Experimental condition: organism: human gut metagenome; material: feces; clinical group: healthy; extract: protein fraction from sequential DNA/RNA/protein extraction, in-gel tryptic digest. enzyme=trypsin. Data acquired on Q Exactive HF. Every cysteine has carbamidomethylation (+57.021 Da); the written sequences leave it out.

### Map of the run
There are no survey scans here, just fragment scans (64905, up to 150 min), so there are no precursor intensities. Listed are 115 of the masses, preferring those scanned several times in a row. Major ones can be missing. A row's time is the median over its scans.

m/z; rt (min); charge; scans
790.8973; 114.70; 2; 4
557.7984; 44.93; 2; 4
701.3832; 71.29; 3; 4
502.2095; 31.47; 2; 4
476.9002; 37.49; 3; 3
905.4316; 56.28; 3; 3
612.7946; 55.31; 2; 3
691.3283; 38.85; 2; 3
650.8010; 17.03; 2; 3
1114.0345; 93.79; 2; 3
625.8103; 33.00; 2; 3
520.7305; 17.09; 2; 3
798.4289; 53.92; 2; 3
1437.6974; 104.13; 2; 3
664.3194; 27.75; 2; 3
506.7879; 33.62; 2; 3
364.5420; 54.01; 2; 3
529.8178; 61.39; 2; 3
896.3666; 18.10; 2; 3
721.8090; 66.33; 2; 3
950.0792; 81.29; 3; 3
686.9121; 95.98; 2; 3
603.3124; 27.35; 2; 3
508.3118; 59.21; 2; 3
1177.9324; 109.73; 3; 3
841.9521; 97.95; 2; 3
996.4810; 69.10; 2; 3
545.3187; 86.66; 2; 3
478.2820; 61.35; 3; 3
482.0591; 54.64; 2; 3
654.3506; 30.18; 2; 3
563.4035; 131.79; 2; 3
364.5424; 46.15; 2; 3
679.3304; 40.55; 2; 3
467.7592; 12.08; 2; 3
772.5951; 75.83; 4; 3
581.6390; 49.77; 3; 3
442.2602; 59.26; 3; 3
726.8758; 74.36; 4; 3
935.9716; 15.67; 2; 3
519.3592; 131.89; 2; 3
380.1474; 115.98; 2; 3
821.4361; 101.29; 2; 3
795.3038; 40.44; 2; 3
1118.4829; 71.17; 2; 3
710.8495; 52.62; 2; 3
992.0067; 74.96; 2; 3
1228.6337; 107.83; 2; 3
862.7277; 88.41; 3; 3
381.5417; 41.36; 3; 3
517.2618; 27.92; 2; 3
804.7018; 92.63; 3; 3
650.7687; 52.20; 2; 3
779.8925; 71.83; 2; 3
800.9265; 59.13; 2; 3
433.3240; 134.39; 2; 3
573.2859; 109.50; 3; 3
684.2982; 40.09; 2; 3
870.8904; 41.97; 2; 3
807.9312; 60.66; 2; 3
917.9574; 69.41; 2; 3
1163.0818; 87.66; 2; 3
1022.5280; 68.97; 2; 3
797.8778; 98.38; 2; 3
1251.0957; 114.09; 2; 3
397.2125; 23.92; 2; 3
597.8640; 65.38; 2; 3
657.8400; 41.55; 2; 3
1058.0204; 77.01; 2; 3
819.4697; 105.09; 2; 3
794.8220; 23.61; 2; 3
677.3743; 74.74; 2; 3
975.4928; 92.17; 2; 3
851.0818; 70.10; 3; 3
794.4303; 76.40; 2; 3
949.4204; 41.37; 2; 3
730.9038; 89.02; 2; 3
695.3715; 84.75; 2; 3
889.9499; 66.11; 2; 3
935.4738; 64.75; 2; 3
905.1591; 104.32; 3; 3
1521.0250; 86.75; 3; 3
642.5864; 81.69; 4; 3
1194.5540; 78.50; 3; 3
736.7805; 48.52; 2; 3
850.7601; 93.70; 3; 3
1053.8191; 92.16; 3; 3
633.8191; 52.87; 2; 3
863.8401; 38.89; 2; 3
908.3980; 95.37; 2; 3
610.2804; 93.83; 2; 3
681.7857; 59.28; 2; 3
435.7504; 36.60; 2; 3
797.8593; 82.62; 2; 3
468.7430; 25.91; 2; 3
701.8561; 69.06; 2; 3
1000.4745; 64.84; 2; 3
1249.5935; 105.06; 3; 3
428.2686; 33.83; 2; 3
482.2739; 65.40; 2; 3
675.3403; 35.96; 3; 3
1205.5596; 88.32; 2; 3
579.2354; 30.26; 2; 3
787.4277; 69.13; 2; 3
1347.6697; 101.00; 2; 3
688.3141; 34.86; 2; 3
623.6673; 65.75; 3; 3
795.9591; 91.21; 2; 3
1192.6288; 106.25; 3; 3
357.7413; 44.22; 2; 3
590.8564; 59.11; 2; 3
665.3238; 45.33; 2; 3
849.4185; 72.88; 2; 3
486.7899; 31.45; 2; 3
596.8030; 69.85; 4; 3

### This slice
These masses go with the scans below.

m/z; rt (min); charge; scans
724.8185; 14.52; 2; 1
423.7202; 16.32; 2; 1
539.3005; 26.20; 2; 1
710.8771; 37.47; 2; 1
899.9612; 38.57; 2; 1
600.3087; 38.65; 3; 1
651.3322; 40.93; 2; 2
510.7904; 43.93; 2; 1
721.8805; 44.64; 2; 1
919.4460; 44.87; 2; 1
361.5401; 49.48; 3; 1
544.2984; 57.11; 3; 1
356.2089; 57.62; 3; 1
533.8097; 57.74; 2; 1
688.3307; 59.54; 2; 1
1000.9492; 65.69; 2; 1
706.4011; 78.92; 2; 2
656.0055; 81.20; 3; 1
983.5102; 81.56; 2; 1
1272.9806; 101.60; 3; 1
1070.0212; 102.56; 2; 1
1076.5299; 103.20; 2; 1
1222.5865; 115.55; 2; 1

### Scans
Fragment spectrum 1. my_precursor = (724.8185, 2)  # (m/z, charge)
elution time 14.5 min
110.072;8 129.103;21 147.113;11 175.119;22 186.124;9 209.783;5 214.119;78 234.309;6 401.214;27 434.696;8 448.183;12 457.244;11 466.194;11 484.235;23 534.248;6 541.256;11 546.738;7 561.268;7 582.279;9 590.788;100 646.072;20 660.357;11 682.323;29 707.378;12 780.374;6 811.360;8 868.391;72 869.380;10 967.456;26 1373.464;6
Peak identities: nothing assigned
Proposed peptide: no reliable match

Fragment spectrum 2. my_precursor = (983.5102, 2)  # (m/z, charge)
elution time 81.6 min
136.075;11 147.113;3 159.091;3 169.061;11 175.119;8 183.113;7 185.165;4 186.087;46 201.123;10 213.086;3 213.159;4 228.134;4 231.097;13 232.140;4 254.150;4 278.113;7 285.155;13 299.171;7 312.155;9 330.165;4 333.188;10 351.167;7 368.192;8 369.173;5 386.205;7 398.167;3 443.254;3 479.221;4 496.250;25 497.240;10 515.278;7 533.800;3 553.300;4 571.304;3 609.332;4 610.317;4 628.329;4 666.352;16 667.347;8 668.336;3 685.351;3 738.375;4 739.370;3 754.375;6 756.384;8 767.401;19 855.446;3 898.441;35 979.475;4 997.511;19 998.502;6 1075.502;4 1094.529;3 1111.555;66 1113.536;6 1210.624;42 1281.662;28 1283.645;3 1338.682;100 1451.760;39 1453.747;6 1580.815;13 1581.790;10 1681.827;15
Peak identities:
175.119 → y1 +R
232.140 → y2 +G
333.188 → y3 +T
496.250 → y4 +Y
609.332 → y5 +I
666.352 → y6 +G
767.401 → y7 +T
898.441 → y8 +M
997.511 → y9 +V
1111.555 → y10 +N
1210.624 → y11 +V
1281.662 → y12 +A
1338.682 → y13 +G
1451.760 → y14 +L
1580.815 → y15 +E
186.087 → b2 +GQ
285.155 → b3 +V
386.205 → b4 +T
628.329 → b6 +EL
685.351 → b7 +G
756.384 → b8 +A
855.446 → b9 +V
479.221 → y4-NH3
1094.529 → y10-NH3
169.061 → b2-NH3
368.192 → b4-H2O
369.173 → b4-NH3
497.240 → b5-H2O
610.317 → b6-H2O
667.347 → b7-H2O
738.375 → b8-H2O
1453.747 → b15-NH3
183.113 → internal VT-H2O
201.123 → internal VT
213.086 → internal TE-H2O
228.134 → internal QV
231.097 → internal TE
312.155 → internal VTE-H2O
330.165 → internal VTE
136.075 → imm. Y
Proposed peptide: GQVTELGAVNVMTGIYTGR, probability 99%

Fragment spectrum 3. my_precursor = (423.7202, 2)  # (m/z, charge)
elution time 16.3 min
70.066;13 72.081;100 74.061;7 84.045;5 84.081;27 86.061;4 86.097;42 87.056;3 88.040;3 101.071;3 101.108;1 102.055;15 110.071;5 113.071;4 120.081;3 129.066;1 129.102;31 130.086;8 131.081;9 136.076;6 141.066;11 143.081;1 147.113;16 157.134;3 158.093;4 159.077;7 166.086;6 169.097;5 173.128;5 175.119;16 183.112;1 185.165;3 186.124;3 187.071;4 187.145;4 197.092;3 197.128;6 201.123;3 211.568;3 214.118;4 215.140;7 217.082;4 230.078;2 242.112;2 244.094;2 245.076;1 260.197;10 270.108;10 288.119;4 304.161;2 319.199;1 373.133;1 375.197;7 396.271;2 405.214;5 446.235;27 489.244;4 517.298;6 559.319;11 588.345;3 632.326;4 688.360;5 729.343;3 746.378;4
Peak identities:
175.119 → y1 +R
304.161 → y2 +E
375.197 → y3 +A
446.235 → y4 +A
559.319 → y5 +I
688.360 → y6 +E
159.077 → b2 +GT
288.119 → b3 +E
158.093 → y1-NH3
141.066 → b2-H2O
270.108 → b3-H2O
131.081 → a2
74.061 → imm. T
84.045 → imm. E-H2O
86.097 → imm. L/I
102.055 → imm. E
Proposed peptide: GTEIAAER, probability 99%

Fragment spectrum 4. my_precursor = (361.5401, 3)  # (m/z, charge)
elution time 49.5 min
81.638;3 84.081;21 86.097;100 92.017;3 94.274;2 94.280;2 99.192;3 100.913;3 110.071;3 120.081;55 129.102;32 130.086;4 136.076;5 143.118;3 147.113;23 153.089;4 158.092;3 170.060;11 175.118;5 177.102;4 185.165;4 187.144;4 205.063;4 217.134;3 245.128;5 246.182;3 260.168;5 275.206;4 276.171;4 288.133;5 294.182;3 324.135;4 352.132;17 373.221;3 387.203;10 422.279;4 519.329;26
Peak identities:
147.113 → y1 +K
275.206 → y2 +K
422.279 → y3 +F
519.329 → y4 +P
260.168 → y4^2
205.063 → b2 +M(ox)G
352.132 → b3 +F
129.102 → y1-H2O
130.086 → y1-NH3
288.133 → b3-CH4SO
387.203 → b4-CH4SO
324.135 → a3
217.134 → internal PF-CO
245.128 → internal PF
276.171 → internal FK
373.221 → internal PFK
84.081 → imm. K-NH3
86.097 → imm. L/I
120.081 → imm. F
Proposed peptide: M(ox)GFVIPFKK, probability 99%

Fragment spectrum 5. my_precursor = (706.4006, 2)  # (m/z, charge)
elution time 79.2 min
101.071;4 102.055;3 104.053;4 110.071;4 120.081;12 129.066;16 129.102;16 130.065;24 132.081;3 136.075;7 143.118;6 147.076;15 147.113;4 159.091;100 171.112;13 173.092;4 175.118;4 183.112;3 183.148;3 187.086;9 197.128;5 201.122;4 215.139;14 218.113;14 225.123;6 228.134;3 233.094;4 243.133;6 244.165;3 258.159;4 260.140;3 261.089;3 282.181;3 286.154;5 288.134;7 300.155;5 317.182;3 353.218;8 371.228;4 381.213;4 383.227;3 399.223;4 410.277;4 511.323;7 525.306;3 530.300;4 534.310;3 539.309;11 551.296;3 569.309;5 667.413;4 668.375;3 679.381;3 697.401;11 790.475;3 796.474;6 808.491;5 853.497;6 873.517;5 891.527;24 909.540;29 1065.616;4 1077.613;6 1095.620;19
Peak identities:
147.076 → y2 +GA
218.113 → y3 +A
317.182 → y4 +V
243.133 → b2 +EL
300.155 → b3 +G
399.223 → b4 +V
808.491 → b8
909.540 → b9 +T
1095.620 → b10 +W
129.066 → y2-H2O
225.123 → b2-H2O
381.213 → b4-H2O
790.475 → b8-H2O
891.527 → b9-H2O
1077.613 → b10-H2O
539.309 → b10-H2O^2
102.055 → a1
215.139 → a2
371.228 → a4
697.401 → precursor-H2O^2
143.118 → internal LG-CO
171.112 → internal LG
173.092 → internal AT
228.134 → internal VAG
258.159 → internal WV-CO
260.140 → internal TW-CO
282.181 → internal PLA
286.154 → internal WV
288.134 → internal TW
383.227 → internal PLAT
410.277 → internal KPLA
569.309 → internal PLATW
668.375 → internal PLATWV
159.091 → imm. W
Proposed peptide: ELGVKPLATWVAGA, probability 99%

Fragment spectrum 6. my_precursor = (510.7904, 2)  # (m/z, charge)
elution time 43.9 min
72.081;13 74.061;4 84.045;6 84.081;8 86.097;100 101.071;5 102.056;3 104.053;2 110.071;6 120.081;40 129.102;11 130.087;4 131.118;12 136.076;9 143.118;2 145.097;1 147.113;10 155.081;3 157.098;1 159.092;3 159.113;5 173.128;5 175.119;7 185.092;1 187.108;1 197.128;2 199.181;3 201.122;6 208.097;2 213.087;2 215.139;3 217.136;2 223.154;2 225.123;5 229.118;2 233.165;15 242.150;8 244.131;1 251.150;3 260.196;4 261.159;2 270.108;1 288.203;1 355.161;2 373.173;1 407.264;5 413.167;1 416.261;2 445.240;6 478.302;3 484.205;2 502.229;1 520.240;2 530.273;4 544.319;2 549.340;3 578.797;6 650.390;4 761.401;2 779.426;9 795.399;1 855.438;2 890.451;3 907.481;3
Peak identities:
147.113 → y1 +K
260.196 → y2 +L
407.264 → y3 +F
478.302 → y4 +A
549.340 → y5 +A
650.390 → y6 +T
779.426 → y7 +E
907.481 → y8 +Q
242.150 → b2 +IQ
129.102 → y1-H2O
130.087 → y1-NH3
445.240 → y8-H2O^2
225.123 → b2-NH3
233.165 → internal FL-CO
244.131 → internal TAA
261.159 → internal FL
373.173 → internal ETAA
74.061 → imm. T
84.045 → imm. E-H2O
84.081 → imm. K-NH3
86.097 → imm. L/I
101.071 → imm. Q
102.056 → imm. E
120.081 → imm. F
Proposed peptide: IQETAAFLK, probability 99%

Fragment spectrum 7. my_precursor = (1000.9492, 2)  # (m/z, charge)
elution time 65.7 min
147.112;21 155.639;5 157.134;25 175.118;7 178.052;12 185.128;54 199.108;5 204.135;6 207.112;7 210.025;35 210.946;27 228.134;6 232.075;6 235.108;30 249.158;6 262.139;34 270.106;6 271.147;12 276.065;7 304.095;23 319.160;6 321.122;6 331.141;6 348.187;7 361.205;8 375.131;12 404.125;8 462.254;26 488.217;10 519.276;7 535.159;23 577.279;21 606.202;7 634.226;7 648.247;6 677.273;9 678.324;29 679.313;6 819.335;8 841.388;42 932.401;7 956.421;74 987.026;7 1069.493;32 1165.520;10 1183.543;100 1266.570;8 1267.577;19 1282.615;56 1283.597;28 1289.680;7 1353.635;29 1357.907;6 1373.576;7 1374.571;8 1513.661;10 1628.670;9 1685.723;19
Peak identities:
147.112 → y1 +K
262.139 → y2 +D
361.205 → y3 +V
462.254 → y4 +T
577.279 → y5 +D
678.324 → y6 +T
841.388 → y7 +Y
956.421 → y8 +D
1069.493 → y9 +I
1183.543 → y10 +N
1282.615 → y11 +V
1353.635 → y12 +A
1513.661 → y13 +C
1685.723 → y15 +GD
185.128 → b2 +IA
488.217 → b5 +MGD
648.247 → b6 +C
932.401 → b9 +AVN
1165.520 → y10-H2O
157.134 → a2
228.134 → internal NI
232.075 → internal CA
276.065 → internal DC
304.095 → internal MGD
331.141 → internal CAV
375.131 → internal AMGD
Proposed peptide: IAMGDCAVNIDYTDTVDK, probability 99%

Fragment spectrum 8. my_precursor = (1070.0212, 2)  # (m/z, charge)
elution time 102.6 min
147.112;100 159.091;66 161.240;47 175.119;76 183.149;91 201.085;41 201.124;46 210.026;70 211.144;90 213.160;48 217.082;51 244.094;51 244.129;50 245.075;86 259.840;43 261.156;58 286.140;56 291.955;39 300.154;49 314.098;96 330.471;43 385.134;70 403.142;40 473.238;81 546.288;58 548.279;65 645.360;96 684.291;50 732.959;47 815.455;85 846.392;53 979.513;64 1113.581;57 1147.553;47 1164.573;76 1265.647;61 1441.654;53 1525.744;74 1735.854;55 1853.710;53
Peak identities:
147.112 → y1 +K
261.156 → y2 +N
546.288 → y5 +GDL
645.360 → y6 +V
815.455 → y8 +GI
1164.573 → y11 +ADY
1525.744 → y14 +FDV
1735.854 → y16 +PI
403.142 → b4
244.129 → y2-NH3
1147.553 → y11-NH3
314.098 → b3-H2O
385.134 → b4-H2O
286.140 → internal DVA
473.238 → internal PIFD
Proposed peptide: DDTAPIFDVADYGIVGDLNK as its M+1 isotope, probability 90%

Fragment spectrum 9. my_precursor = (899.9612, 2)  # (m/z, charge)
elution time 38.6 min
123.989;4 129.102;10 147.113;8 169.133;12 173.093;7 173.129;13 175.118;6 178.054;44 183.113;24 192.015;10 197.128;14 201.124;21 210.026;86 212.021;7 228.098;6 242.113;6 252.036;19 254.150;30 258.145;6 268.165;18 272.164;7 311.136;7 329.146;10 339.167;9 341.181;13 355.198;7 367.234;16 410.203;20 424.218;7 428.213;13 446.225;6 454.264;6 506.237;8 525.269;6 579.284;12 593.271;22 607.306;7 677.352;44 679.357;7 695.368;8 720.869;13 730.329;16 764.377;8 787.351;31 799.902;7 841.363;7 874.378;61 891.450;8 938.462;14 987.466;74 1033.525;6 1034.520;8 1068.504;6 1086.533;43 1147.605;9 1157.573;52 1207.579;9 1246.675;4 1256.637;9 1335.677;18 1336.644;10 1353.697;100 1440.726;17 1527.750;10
Peak identities:
147.113 → y1 +K
506.237 → y4 +CAQ
593.271 → y5 +S
730.329 → y6 +H
787.351 → y7 +G
874.378 → y8 +S
987.466 → y9 +L
1086.533 → y10 +V
1157.573 → y11 +A
579.284 → y11^2
1256.637 → y12 +V
1353.697 → y13 +P
677.352 → y13^2
1440.726 → y14 +S
720.869 → y14^2
1527.750 → y15 +S
764.377 → y15^2
799.902 → y16^2 +A
201.124 → b2 +VT
272.164 → b3 +A
446.225 → b5 +SS
129.102 → y1-H2O
258.145 → y2-NH3
1335.677 → y13-H2O
183.113 → b2-H2O
254.150 → b3-H2O
341.181 → b4-H2O
428.213 → b5-H2O
525.269 → b6-H2O
695.368 → b8-H2O
173.129 → a2
891.450 → precursor-NH3^2
169.133 → internal PV-CO
173.093 → internal TA
197.128 → internal PV
268.165 → internal PVA
355.198 → internal SPVA
367.234 → internal PVAV
Proposed peptide: VTASSPVAVLSGHSCAQK, probability 99%

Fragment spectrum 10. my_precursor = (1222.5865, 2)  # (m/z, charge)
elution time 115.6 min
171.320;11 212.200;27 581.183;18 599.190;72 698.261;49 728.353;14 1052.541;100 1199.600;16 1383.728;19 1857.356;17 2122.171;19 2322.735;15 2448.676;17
Peak identities:
728.353 → y6
1052.541 → y9 +PQV
1199.600 → y10 +F
1383.728 → y12 +AL
599.190 → b5
698.261 → b6 +V
581.183 → b5-H2O
Proposed peptide: (pyro)-QQDEDVLSYALFPQVATDFFK, probability 90%

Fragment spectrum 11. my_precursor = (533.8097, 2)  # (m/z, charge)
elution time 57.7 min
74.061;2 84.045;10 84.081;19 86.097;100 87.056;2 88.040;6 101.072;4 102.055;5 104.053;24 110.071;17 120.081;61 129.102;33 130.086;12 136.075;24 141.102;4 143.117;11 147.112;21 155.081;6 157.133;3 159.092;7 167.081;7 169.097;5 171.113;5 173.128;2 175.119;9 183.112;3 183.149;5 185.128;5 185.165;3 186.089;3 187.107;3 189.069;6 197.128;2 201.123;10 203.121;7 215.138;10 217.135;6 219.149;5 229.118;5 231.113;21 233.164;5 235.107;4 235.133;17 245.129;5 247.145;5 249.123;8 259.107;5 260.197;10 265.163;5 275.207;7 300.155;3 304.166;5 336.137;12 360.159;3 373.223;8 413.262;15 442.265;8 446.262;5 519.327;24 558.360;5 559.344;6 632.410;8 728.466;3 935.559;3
Relative to scan 4, this peptide measures about 15.99 Da lighter. Shared peaks include that scan's y1, y2 and y4. Moved by the same mass: that scan's b2 to 189.069, b3 to 336.137.
Peak identities:
147.112 → y1 +K
275.207 → y2 +K
519.327 → y4 +PF
632.410 → y5 +I
935.559 → y8 +GFV
189.069 → b2 +MG
336.137 → b3 +F
129.102 → y1-H2O
130.086 → y1-NH3
217.135 → internal PF-CO
219.149 → internal FV-CO
245.129 → internal PF
247.145 → internal FV
304.166 → internal GFV
373.223 → internal PFK
84.081 → imm. K-NH3
86.097 → imm. L/I
104.053 → imm. M
120.081 → imm. F
Proposed peptide: MGFVIPFKK, probability 99%

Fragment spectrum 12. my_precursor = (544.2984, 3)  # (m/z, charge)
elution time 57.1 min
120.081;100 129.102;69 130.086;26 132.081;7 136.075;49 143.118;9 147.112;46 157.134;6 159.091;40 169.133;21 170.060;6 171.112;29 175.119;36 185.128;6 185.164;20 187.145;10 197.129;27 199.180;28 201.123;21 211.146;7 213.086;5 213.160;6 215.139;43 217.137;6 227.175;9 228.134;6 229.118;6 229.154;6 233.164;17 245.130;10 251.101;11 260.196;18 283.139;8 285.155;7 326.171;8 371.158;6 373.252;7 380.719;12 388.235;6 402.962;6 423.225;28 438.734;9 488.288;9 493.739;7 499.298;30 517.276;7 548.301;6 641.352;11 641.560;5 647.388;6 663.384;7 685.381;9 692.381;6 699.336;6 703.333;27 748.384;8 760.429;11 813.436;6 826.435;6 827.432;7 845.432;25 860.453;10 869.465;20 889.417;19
Peak identities: nothing assigned
Proposed peptide: no peptide assigned

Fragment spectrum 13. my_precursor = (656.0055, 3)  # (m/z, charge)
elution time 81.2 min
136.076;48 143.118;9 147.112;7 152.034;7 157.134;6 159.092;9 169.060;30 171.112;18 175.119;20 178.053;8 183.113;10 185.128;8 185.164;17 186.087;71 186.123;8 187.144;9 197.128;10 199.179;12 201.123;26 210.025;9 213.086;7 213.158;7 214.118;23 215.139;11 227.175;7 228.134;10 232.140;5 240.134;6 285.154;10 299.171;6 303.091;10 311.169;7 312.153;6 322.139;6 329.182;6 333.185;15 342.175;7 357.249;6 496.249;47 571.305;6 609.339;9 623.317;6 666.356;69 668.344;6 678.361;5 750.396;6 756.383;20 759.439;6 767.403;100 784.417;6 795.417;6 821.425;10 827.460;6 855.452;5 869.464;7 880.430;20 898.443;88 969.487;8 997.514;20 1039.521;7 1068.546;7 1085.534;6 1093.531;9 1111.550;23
The same neutral mass as scan 2, in a different charge state and at about the same time. Recurring here: that scan's y3, y4, y5, y6, y7, y8, y9 and y10.
Peak identities:
175.119 → y1 +R
232.140 → y2 +G
333.185 → y3 +T
496.249 → y4 +Y
609.339 → y5 +I
666.356 → y6 +G
767.403 → y7 +T
898.443 → y8 +M
997.514 → y9 +V
1111.550 → y10 +N
186.087 → b2 +GQ
285.154 → b3 +V
756.383 → b8
855.452 → b9 +V
969.487 → b10 +N
880.430 → y8-H2O
1093.531 → y10-H2O
169.060 → b2-NH3
827.460 → a9
143.118 → internal LG-CO
171.112 → internal LG
183.113 → internal VT-H2O
186.123 → internal VN-CO
201.123 → internal VT
214.118 → internal VN
228.134 → internal QV
311.169 → internal QVT-H2O
322.139 → internal YTG
329.182 → internal QVT
342.175 → internal GAVN
136.076 → imm. Y
Proposed peptide: GQVTELGAVNVMTGIYTGR, probability 99%

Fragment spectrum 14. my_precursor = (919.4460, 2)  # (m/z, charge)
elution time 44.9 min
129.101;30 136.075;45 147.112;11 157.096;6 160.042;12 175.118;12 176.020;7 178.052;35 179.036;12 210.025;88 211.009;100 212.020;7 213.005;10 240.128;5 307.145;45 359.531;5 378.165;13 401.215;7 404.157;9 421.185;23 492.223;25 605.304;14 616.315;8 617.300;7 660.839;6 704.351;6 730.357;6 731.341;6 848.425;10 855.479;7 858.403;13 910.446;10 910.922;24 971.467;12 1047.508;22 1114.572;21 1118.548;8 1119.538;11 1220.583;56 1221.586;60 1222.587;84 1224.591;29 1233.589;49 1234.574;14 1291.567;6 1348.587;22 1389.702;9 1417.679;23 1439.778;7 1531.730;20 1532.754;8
Peak identities:
147.112 → y1 +K
307.145 → y2 +C
421.185 → y3 +N
492.223 → y4 +A
605.304 → y5 +L
848.425 → b7
1047.508 → b9 +AQ
1118.548 → b10 +A
1233.589 → b11 +D
617.300 → b11^2
1417.679 → b13 +LA
1531.730 → b14 +N
129.101 → y1-H2O
404.157 → y3-NH3
1389.702 → a13
910.446 → precursor-H2O^2
910.922 → precursor-NH3^2
136.075 → imm. Y
Proposed peptide: YRSELAQAQADLANCK, probability 99%

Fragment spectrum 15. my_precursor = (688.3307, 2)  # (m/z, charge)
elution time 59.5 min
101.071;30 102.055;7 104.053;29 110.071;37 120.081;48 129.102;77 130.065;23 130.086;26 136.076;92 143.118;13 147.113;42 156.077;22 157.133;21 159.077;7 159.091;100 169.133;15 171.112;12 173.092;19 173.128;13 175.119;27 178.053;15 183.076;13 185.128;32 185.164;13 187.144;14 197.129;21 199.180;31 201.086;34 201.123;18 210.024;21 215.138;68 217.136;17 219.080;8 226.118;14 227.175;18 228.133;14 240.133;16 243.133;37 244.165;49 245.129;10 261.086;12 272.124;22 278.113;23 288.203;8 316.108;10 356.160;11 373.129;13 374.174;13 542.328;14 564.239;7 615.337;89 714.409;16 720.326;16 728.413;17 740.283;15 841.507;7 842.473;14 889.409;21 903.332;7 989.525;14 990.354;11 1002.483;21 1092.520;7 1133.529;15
Peak identities:
147.113 → y1 +K
244.165 → y2 +P
1002.483 → y9
1133.529 → y10 +M
243.133 → b2 +EI
374.174 → b3 +M
889.409 → b8
129.102 → y1-H2O
130.086 → y1-NH3
356.160 → b3-H2O
102.055 → a1
215.138 → a2
101.071 → imm. Q
104.053 → imm. M
Proposed peptide: EIMLAQ(deam)MAQDPK, probability 40%; or EIMLAQMAQ(deam)DPK, probability 15%

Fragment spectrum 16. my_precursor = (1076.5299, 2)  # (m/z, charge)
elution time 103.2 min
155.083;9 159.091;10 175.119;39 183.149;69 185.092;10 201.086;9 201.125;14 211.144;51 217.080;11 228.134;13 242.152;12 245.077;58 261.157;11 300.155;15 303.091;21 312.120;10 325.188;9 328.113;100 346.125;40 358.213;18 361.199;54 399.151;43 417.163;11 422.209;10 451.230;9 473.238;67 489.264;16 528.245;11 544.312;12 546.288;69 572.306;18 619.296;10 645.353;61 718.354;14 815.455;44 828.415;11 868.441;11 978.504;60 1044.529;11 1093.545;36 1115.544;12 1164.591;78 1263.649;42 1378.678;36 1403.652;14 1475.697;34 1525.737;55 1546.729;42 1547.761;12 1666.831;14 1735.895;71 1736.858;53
Peak identities: nothing assigned
Proposed peptide: no reliable match

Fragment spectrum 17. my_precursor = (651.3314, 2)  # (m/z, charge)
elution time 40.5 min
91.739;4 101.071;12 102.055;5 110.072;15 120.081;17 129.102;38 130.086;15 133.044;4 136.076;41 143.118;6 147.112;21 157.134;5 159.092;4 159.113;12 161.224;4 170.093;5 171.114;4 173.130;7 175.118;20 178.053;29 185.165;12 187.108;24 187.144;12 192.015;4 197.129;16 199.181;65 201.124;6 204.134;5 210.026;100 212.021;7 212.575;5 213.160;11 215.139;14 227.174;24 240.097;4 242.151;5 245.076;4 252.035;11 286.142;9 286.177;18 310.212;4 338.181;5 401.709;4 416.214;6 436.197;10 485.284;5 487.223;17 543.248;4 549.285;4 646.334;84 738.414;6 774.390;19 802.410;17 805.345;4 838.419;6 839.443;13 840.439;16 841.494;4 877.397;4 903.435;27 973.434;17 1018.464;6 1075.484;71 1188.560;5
Peak identities:
175.118 → y1 +R
436.197 → y3 +TC
549.285 → y4 +I
646.334 → y5 +P
774.390 → y6 +Q
903.435 → y7 +E
1018.464 → y8 +D
1075.484 → y9 +G
1188.560 → y10 +L
227.174 → b2 +IL
199.181 → a2
286.142 → internal LGD
101.071 → imm. Q
102.055 → imm. E
133.044 → imm. C(cam)
Proposed peptide: ILGDEQPITCR, probability 99%

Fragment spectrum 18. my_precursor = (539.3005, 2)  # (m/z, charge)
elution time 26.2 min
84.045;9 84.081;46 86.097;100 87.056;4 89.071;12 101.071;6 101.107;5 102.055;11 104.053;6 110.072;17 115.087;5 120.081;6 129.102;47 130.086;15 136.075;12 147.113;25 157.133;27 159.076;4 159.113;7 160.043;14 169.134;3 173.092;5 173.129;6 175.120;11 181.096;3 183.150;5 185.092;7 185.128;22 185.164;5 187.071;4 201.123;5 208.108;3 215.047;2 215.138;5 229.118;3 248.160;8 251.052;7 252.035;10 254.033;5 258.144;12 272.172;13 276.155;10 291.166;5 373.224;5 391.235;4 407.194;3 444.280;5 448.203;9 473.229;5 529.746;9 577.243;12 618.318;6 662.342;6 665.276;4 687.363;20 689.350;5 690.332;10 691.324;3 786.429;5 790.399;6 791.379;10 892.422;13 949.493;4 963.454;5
Peak identities:
147.113 → y1 +K
291.166 → y3 +SG
687.363 → y7
786.429 → y8 +V
949.493 → y9 +Y
391.235 → b3 +KYV
129.102 → y1-H2O
130.086 → y1-NH3
373.224 → b3-H2O
101.107 → a1
84.081 → imm. K-NH3
86.097 → imm. L/I
136.075 → imm. Y
Proposed peptide: KYVPDLASGK, probability 99%
Likely also present: LATTLEGDEK/2 at m/z 538.78, with b2 185.128, y2 276.155, y4 448.203, y5 577.243, y6 690.332, y7 791.379, y8 892.422, y9 963.454

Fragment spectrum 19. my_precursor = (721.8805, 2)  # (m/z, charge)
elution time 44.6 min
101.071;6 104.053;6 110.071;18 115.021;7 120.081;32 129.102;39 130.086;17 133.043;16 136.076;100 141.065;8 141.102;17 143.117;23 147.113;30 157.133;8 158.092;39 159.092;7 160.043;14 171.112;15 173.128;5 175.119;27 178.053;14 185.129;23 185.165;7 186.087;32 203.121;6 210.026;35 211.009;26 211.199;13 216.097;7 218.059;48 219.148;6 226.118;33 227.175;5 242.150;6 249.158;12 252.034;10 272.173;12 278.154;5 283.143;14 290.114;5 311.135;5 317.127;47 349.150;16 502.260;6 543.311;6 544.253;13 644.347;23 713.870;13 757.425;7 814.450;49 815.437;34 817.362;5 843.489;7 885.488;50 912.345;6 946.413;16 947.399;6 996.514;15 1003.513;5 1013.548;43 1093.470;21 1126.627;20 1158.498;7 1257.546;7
Peak identities:
175.119 → y1 +R
644.347 → y6
757.425 → y7 +L
814.450 → y8 +G
885.488 → y9 +A
1013.548 → y10 +Q
1126.627 → y11 +I
218.059 → b2 +GC
317.127 → b3 +V
158.092 → y1-NH3
996.514 → y10-NH3
242.150 → internal AGL
101.071 → imm. Q
133.043 → imm. C(cam)
Proposed peptide: GCVIQAGLGQNVAR, probability 99%

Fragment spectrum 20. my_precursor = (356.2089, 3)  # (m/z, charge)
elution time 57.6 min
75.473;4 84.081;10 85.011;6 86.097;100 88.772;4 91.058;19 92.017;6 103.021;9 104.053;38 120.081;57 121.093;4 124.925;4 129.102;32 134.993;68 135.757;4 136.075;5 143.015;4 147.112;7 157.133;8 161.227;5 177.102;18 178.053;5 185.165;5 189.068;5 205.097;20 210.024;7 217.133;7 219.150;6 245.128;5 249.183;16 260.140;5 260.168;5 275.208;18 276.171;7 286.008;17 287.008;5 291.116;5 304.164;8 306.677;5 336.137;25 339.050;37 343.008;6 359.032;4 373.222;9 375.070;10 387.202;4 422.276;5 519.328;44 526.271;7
Same neutral mass as scan 11, at another charge and at about the same time. The peaks in common include scan 11's b2, b3, y1, y2 and y4.
Peak identities:
147.112 → y1 +K
275.208 → y2 +K
422.276 → y3 +F
519.328 → y4 +P
260.168 → y4^2
189.068 → b2 +MG
336.137 → b3 +F
129.102 → y1-H2O
177.102 → internal GF-CO
205.097 → internal GF
217.133 → internal PF-CO
245.128 → internal PF
276.171 → internal FK
304.164 → internal GFV
373.222 → internal PFK
84.081 → imm. K-NH3
86.097 → imm. L/I
104.053 → imm. M
120.081 → imm. F
Proposed peptide: MGFVIPFKK, probability 99%

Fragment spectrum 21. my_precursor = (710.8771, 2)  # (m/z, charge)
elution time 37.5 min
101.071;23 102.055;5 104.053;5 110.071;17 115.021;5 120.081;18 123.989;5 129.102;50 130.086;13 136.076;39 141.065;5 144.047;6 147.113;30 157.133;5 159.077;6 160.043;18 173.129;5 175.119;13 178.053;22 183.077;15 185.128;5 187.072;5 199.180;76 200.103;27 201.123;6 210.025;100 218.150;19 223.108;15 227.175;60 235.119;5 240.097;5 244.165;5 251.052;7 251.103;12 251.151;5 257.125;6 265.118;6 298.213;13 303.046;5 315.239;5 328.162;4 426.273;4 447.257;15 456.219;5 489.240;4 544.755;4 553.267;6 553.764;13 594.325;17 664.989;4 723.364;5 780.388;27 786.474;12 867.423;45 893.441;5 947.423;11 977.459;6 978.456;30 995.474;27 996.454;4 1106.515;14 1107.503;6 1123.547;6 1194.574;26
Peak identities:
147.113 → y1 +K
218.150 → y2 +A
447.257 → y4 +TQ
594.325 → y5 +F
723.364 → y6 +E
780.388 → y7 +G
867.423 → y8 +S
995.474 → y9 +Q
1123.547 → y10 +Q
1194.574 → y11 +A
227.175 → b2 +LL
298.213 → b3 +A
426.273 → b4 +Q
129.102 → y1-H2O
130.086 → y1-NH3
201.123 → y2-NH3
977.459 → y9-H2O
978.456 → y9-NH3
489.240 → y9-H2O^2
1106.515 → y10-NH3
553.267 → y10-H2O^2
553.764 → y10-NH3^2
199.180 → a2
157.133 → internal LA-CO
159.077 → internal GE-CO
185.128 → internal LA
187.072 → internal GE
200.103 → internal AQ
257.125 → internal QQ
328.162 → internal AQQ
101.071 → imm. Q
102.055 → imm. E
120.081 → imm. F
Proposed peptide: LLAQQSGEFTQAK, probability 99%

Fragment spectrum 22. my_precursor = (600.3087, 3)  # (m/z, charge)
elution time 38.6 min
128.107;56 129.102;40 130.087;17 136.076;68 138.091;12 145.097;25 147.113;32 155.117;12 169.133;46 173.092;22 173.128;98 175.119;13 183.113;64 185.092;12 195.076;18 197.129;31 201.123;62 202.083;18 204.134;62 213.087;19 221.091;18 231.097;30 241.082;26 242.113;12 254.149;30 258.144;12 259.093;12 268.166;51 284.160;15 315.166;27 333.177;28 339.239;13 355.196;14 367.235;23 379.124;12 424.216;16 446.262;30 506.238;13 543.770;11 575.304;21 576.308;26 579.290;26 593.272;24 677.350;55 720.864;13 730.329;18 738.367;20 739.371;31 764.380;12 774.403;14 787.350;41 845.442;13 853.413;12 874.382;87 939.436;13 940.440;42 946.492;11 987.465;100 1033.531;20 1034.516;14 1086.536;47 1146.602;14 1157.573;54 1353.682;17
The same neutral mass as scan 9, at another charge and at about the same time. Recurring here: that scan's y9, y10, y11, y11^2, y13, y13^2, y14^2 and y15^2.
Peak identities:
147.113 → y1 +K
138.091 → y2^2 +Q
506.238 → y4 +CA
593.272 → y5 +S
730.329 → y6 +H
787.350 → y7 +G
874.382 → y8 +S
987.465 → y9 +L
1086.536 → y10 +V
543.770 → y10^2
1157.573 → y11 +A
579.290 → y11^2
1353.682 → y13 +PV
677.350 → y13^2
720.864 → y14^2 +S
764.380 → y15^2 +S
201.123 → b2 +VT
129.102 → y1-H2O
130.087 → y1-NH3
258.144 → y2-NH3
183.113 → b2-H2O
254.149 → b3-H2O
173.128 → a2
145.097 → internal TA-CO
169.133 → internal PV-CO
173.092 → internal TA
185.092 → internal SP
197.129 → internal PV
268.166 → internal PVA
284.160 → internal SPV
355.196 → internal SPVA
367.235 → internal PVAV
Proposed peptide: VTASSPVAVLSGHSCAQK, probability 99%

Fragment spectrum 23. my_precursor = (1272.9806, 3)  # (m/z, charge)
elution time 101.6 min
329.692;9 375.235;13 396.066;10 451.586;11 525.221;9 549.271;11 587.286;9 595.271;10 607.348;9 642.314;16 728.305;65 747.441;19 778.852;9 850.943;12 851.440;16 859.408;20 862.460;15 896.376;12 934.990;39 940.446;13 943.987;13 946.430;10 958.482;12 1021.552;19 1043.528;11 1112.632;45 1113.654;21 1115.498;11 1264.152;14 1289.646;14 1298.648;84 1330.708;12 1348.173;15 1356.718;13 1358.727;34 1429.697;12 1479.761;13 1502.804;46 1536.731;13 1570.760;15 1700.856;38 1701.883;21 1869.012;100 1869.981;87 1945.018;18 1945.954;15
Peak identities:
375.235 → y3 +LSR
747.441 → y7
862.460 → y8 +D
1330.708 → y12
850.943 → y16^2
1869.012 → y18 +PA
934.990 → y18^2
1298.648 → y25^2
1348.173 → y26^2 +V
1429.697 → y27^2 +Y
859.408 → b9
958.482 → b10 +V
1570.760 → b31^2
329.692 → y6-H2O^2
1289.646 → y25-H2O^2
642.314 → b7-H2O
851.440 → y16^2 13C
Proposed peptide: DGSITSVQAVYVPADDLTDPAPATTFAHLDATTVLSR as its M+1 isotope, probability 90%

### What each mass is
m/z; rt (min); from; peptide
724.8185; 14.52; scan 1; unknown
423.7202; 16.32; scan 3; GTEIAAER
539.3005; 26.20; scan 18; KYVPDLASGK
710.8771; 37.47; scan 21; LLAQQSGEFTQAK
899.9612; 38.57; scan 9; VTASSPVAVLSGHSCAQK
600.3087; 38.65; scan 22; VTASSPVAVLSGHSCAQK
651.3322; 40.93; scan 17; ILGDEQPITCR
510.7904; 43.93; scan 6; IQETAAFLK
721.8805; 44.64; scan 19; GCVIQAGLGQNVAR
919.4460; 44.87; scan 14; YRSELAQAQADLANCK
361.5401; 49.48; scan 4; M(ox)GFVIPFKK
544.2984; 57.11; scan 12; unknown
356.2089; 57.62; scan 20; MGFVIPFKK
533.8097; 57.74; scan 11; MGFVIPFKK
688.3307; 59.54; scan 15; EIMLAQ(deam)MAQDPK (only a guess)
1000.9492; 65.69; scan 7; IAMGDCAVNIDYTDTVDK
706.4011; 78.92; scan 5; ELGVKPLATWVAGA
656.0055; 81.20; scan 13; GQVTELGAVNVMTGIYTGR
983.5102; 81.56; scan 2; GQVTELGAVNVMTGIYTGR
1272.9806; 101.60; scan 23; DGSITSVQAVYVPADDLTDPAPATTFAHLDATTVLSR as its M+1 isotope
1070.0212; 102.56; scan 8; DDTAPIFDVADYGIVGDLNK as its M+1 isotope
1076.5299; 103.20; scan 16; unknown
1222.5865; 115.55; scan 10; (pyro)-QQDEDVLSYALFPQVATDFFK